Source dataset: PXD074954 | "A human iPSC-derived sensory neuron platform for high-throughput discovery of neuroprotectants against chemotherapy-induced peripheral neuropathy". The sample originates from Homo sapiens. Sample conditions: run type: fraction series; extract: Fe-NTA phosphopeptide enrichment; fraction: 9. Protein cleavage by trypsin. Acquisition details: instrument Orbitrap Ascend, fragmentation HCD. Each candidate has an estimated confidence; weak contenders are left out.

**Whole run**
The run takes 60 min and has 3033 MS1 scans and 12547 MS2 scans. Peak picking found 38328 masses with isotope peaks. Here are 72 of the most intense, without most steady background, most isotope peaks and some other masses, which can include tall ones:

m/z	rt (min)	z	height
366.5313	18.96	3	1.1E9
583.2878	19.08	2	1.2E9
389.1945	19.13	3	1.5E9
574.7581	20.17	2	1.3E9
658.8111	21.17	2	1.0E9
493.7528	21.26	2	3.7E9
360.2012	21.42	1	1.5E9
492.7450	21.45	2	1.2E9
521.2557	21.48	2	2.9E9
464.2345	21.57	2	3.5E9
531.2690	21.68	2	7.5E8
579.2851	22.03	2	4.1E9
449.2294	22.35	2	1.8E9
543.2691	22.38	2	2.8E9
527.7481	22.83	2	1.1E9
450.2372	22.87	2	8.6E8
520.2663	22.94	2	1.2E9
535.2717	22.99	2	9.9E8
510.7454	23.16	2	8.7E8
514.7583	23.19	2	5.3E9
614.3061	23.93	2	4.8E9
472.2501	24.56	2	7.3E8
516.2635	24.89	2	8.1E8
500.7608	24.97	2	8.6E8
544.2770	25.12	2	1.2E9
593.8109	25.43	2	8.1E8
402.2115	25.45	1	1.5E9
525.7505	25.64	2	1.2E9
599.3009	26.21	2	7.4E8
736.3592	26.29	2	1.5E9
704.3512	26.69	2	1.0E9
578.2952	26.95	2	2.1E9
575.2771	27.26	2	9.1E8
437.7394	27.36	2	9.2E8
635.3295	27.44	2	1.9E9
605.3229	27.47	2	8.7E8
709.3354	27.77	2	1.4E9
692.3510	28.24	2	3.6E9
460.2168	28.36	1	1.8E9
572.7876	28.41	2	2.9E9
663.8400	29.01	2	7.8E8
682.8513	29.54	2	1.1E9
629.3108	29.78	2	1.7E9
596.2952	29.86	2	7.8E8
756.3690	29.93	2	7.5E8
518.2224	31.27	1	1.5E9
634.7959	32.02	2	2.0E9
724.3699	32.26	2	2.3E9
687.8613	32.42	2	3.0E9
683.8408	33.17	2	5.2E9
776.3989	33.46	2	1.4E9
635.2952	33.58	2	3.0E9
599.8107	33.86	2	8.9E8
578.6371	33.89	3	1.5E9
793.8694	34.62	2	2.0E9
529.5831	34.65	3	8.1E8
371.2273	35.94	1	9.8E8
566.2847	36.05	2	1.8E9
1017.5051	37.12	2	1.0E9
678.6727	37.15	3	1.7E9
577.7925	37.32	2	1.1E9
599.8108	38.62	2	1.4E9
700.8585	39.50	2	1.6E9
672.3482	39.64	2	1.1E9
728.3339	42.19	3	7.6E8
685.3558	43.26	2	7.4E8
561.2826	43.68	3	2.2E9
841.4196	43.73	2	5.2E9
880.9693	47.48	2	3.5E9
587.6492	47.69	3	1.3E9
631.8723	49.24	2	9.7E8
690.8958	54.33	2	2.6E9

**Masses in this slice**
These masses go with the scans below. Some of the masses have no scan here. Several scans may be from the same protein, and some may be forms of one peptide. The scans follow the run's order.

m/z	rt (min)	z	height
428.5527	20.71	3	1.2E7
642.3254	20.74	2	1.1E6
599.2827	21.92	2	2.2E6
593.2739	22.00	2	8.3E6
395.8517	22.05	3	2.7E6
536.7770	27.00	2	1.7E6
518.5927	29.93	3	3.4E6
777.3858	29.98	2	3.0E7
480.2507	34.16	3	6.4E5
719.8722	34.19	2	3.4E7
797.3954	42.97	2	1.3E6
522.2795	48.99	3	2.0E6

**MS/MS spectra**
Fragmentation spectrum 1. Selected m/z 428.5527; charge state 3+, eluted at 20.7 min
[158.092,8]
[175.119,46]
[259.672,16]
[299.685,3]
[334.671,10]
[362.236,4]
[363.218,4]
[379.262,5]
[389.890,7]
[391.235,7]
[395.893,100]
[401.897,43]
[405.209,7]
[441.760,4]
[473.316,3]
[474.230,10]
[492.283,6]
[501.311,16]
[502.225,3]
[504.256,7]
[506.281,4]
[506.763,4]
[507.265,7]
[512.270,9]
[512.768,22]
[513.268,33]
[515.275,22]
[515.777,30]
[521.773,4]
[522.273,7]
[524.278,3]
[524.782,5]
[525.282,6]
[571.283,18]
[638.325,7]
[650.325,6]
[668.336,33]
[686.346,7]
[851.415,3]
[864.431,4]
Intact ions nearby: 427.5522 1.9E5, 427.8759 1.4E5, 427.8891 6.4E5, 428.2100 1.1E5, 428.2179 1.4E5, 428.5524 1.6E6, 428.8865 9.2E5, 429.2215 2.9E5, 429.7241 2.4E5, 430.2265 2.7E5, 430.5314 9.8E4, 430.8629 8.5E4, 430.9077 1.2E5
Sequence: [+304.2071]-GRPPS[+79.9663]TER
Assignment confidence: 99%
Peak assignments: 158.09 (y1-NH3+); 175.12 (y1+); 259.67 (b2++); 299.69 (b3-NH3++); 334.67 (y6-H3PO4++); 362.24 (b1+); 391.24 (b5-H3PO4++); 395.89 (precursor-H3PO4+++); 405.21 (y3+); 441.76 (b6-H3PO4++); 474.23 (y4-H3PO4+); 501.31 (b2-NH3+); 506.28 (b7-H3PO4++); 571.28 (y5-H3PO4+); 668.34 (y6-H3PO4+)

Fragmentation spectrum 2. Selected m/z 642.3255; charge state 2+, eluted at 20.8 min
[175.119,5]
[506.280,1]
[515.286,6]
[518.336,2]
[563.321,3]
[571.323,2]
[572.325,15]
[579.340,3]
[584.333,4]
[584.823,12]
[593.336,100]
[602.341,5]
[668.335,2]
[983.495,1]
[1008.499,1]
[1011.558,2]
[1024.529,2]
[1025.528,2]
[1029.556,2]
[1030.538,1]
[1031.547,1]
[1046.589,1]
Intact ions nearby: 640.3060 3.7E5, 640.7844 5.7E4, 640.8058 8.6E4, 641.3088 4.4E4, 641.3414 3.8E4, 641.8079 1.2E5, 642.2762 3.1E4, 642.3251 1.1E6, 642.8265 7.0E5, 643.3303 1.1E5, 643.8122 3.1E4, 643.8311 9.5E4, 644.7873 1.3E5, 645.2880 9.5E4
Sequence: [+304.2071]-GRPPS[+79.9663]TER
Assignment confidence: 65%
Close rivals: [+304.2071]-GRPPST[+79.9663]ER (confidence 20%)
The fragments leave the site open.
Peak assignments, assuming the first: 175.12 (y1+); 506.28 (b7-H3PO4++); 518.34 (b2+); 593.34 (precursor-H3PO4++); 668.34 (y6-H3PO4+); 1011.56 (b7-H3PO4+)

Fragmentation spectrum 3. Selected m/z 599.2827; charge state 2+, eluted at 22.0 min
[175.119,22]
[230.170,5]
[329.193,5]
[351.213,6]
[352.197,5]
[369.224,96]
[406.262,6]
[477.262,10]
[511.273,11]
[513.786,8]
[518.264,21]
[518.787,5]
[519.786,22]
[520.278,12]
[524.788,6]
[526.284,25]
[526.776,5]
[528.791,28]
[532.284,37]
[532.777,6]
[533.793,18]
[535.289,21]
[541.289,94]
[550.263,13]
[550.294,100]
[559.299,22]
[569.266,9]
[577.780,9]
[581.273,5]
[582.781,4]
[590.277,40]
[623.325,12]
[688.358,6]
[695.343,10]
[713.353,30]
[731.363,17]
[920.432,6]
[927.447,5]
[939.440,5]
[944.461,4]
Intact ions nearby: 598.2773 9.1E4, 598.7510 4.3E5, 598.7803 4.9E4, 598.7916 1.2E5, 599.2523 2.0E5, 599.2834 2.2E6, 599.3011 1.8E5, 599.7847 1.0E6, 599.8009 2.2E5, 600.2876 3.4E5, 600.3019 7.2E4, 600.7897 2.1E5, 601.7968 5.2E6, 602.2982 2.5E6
Sequence: unknown

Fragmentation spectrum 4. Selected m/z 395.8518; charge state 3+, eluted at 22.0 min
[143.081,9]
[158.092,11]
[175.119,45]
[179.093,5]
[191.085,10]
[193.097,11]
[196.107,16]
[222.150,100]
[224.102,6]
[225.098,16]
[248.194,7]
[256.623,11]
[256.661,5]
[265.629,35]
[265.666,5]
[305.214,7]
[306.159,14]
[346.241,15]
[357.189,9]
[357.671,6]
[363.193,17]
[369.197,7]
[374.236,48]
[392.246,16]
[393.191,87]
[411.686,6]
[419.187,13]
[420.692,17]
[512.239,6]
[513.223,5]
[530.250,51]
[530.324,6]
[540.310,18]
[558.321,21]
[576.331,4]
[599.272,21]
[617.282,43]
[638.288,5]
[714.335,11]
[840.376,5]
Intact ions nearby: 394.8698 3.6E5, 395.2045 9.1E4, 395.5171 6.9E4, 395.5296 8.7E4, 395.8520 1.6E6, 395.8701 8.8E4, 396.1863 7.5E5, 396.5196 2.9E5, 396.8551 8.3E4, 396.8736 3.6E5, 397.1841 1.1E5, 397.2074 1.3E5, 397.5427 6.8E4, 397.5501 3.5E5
Sequence: [+304.2071]-S[+79.9663]PSHSMR
Assignment confidence: 99%
Peak assignments: 158.09 (y1-NH3+); 175.12 (y1+); 225.10 (internal SH); 256.62 (y4-H2O++); 265.63 (y4++); 305.21 (whole tag); 306.16 (y2+); 357.67 (y6++); 363.19 (precursor-H3PO4+++); 393.19 (y3+); 512.24 (y4-H2O+); 513.22 (y4-NH3+); 530.25 (y4+); 558.32 (b3-H3PO4+); 599.27 (y5-H2O+); 617.28 (y5+); 638.29 (b3-H2O+); 714.34 (y6+)

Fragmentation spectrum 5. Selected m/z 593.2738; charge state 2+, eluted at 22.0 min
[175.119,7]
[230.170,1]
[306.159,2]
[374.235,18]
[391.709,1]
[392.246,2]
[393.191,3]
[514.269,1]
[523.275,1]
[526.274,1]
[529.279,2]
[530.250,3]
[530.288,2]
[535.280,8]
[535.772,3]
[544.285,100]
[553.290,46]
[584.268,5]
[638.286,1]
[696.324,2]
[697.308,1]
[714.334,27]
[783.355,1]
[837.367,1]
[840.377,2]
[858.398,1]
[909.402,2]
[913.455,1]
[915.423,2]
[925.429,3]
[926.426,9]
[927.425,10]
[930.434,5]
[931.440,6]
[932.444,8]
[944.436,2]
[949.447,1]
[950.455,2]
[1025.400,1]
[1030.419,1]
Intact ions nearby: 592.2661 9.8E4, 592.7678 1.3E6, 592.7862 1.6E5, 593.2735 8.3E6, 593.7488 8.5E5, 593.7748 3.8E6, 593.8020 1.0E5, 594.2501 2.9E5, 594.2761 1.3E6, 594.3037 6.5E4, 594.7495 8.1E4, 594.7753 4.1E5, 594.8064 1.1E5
The same neutral mass as scan 4, in a different charge state and at about the same time. The peaks in common include scan 4's y1+, y2+, y3+, y4+ and y6+.
Sequence: [+304.2071]-S[+79.9663]PSHSMR
Assignment confidence: 99%
Peak assignments: 175.12 (y1+); 306.16 (y2+); 391.71 (b5-H3PO4++); 393.19 (y3+); 530.25 (y4+); 544.29 (precursor-H3PO4++); 584.27 (precursor-H2O++); 638.29 (b3-H2O+); 696.32 (y6-H2O+); 697.31 (y6-NH3+); 714.33 (y6+); 913.46 (b6-H3PO4+)

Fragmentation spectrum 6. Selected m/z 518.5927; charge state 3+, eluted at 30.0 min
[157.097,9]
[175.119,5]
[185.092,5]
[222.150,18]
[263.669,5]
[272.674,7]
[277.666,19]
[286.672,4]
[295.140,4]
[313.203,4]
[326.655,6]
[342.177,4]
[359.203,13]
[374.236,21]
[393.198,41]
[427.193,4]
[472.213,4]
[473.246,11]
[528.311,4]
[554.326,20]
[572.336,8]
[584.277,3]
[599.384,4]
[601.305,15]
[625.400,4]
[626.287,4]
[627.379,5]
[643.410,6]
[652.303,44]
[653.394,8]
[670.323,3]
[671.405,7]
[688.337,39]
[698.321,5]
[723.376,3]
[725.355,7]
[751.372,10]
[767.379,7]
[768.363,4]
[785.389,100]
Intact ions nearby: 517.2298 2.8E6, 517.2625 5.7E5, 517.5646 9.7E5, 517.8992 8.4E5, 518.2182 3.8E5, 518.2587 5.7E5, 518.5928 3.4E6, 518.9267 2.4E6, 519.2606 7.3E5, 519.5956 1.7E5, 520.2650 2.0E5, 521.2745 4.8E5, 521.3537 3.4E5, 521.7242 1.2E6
Sequence: [+304.2071]-S[+79.9663]PTVPSQNPSR
Assignment confidence: 99%
Peak assignments: 157.10 (internal PS-CO); 175.12 (y1+); 185.09 (internal PS); 342.18 (y3-NH3+); 359.20 (y3+); 393.20 (y7++); 427.19 (internal PSQN); 472.21 (b1+); 473.25 (y4+); 572.34 (b3-H3PO4+); 584.28 (y5-NH3+); 601.31 (y5+); 652.30 (b3-H2O+); 671.41 (b4-H3PO4+); 688.34 (y6+); 751.37 (b4-H2O+); 767.38 (y7-H2O+); 768.36 (y7-NH3+); 785.39 (y7+)

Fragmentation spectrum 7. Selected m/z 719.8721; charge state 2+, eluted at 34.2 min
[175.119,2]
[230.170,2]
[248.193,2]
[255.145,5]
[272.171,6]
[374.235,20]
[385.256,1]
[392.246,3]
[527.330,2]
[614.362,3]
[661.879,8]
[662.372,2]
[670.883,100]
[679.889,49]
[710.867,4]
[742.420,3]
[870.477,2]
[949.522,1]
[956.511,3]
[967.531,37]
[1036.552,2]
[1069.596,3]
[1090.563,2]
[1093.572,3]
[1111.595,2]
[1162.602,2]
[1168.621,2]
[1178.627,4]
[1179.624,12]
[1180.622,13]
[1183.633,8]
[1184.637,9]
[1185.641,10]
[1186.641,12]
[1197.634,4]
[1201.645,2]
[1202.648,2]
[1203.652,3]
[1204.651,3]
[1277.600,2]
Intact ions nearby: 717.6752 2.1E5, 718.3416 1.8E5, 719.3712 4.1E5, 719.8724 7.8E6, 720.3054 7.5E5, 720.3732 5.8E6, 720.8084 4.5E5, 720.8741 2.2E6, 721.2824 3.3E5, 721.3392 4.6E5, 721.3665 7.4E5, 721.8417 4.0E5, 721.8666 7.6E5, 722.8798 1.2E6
Sequence: [+304.2071]-S[+79.9663]PQQSAALPR
Assignment confidence: 99%
Peak assignments: 175.12 (y1+); 255.15 (y2-NH3+); 272.17 (y2+); 385.26 (y3+); 527.33 (y5+); 614.36 (y6+); 670.88 (precursor-H3PO4++); 710.87 (precursor-H2O++); 742.42 (y7+); 870.48 (y8+); 949.52 (y9-H2O+); 956.51 (b7-H3PO4+); 967.53 (y9+); 1069.60 (b8-H3PO4+)

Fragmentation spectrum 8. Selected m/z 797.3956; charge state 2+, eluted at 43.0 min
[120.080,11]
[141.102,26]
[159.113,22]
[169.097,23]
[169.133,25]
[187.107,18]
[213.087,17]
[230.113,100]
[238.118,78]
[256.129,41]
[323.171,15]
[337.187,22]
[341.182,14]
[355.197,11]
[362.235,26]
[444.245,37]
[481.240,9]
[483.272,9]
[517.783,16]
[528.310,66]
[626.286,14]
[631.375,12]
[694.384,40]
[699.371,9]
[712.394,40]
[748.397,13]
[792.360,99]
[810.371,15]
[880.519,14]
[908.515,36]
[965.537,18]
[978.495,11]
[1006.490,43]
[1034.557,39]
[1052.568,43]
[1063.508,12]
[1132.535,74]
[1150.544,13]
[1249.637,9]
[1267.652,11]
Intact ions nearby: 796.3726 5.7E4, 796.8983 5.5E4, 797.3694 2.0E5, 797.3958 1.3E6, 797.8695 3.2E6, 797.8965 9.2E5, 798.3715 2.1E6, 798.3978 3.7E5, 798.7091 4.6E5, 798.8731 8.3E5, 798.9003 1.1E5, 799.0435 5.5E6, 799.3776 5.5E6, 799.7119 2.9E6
Sequence: [+304.2071]-GPS[+79.9663]PSPVGSPASVA
Assignment confidence: 90%
Peak assignments: 141.10 (internal PA-CO); 159.11 (internal SV-CO); 169.10 (internal PA); 187.11 (internal SV); 238.12 (internal SPA-H2O); 256.13 (internal SPA); 341.18 (internal SPVG); 355.20 (internal PASV); 362.24 (b1+); 444.25 (y5+); 528.31 (b3-H3PO4+); 626.29 (b3+); 712.39 (b5-H3PO4+); 792.36 (b5-H2O+); 810.37 (b5+); 908.52 (b7-H3PO4+); 965.54 (b8-H3PO4+); 978.50 (a7+); 1006.49 (b7+); 1052.57 (b9-H3PO4+); 1063.51 (b8+); 1132.54 (b9-H2O+); 1150.54 (b9+)

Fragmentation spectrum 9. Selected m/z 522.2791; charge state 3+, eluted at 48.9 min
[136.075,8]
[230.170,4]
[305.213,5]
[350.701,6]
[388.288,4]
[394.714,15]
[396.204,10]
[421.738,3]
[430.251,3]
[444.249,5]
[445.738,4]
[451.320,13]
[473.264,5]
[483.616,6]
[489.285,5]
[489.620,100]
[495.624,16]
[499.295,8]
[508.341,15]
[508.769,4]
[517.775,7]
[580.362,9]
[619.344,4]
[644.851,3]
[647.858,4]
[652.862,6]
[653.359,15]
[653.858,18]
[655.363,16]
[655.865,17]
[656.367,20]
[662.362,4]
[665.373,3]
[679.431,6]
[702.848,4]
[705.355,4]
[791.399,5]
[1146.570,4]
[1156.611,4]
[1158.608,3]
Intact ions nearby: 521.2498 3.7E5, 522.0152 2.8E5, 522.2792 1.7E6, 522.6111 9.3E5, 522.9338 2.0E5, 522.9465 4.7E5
Sequence: [+304.2071]-ERES[+79.9663]VEK[+304.2071]
Assignment confidence: 99%
Peak assignments: 305.21 (whole tag); 394.71 (b4-H3PO4++); 444.25 (b5-H3PO4++); 451.32 (y1+); 489.62 (precursor-H3PO4+++); 508.77 (b6-H3PO4++); 580.36 (y2+); 679.43 (y3+)

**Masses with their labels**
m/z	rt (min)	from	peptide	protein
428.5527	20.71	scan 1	[+304.2071]-GRPPS[+79.9663]TER	KMT2A
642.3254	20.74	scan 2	[+304.2071]-GRPPS[+79.9663]TER (site uncertain)	KMT2A
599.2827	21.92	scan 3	unknown	-
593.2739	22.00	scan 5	[+304.2071]-S[+79.9663]PSHSMR	KMT2A
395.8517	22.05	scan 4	[+304.2071]-S[+79.9663]PSHSMR	KMT2A
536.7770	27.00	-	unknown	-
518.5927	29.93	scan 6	[+304.2071]-S[+79.9663]PTVPSQNPSR	KMT2A
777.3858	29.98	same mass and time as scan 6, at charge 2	[+304.2071]-S[+79.9663]PTVPSQNPSR	KMT2A
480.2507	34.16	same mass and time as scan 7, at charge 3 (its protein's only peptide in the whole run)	[+304.2071]-S[+79.9663]PQQSAALPR	NCAPH2 (rests on one peptide)
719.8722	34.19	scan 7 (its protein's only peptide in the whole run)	[+304.2071]-S[+79.9663]PQQSAALPR	NCAPH2 (rests on one peptide)
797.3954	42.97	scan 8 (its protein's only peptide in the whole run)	[+304.2071]-GPS[+79.9663]PSPVGSPASVA	ARID1A (rests on one peptide)
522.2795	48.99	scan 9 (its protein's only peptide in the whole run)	[+304.2071]-ERES[+79.9663]VEK[+304.2071]	AUTS2 (or a close relative) (rests on one peptide)

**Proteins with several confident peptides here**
- Scans 1, 2, 4, 5 and 6: 3 peptides of Histone-lysine N-methyltransferase 2A (KMT2A, Q03164). These scans cover residues 304-311, 750-756 and 2938-2948 of its 3969 residues.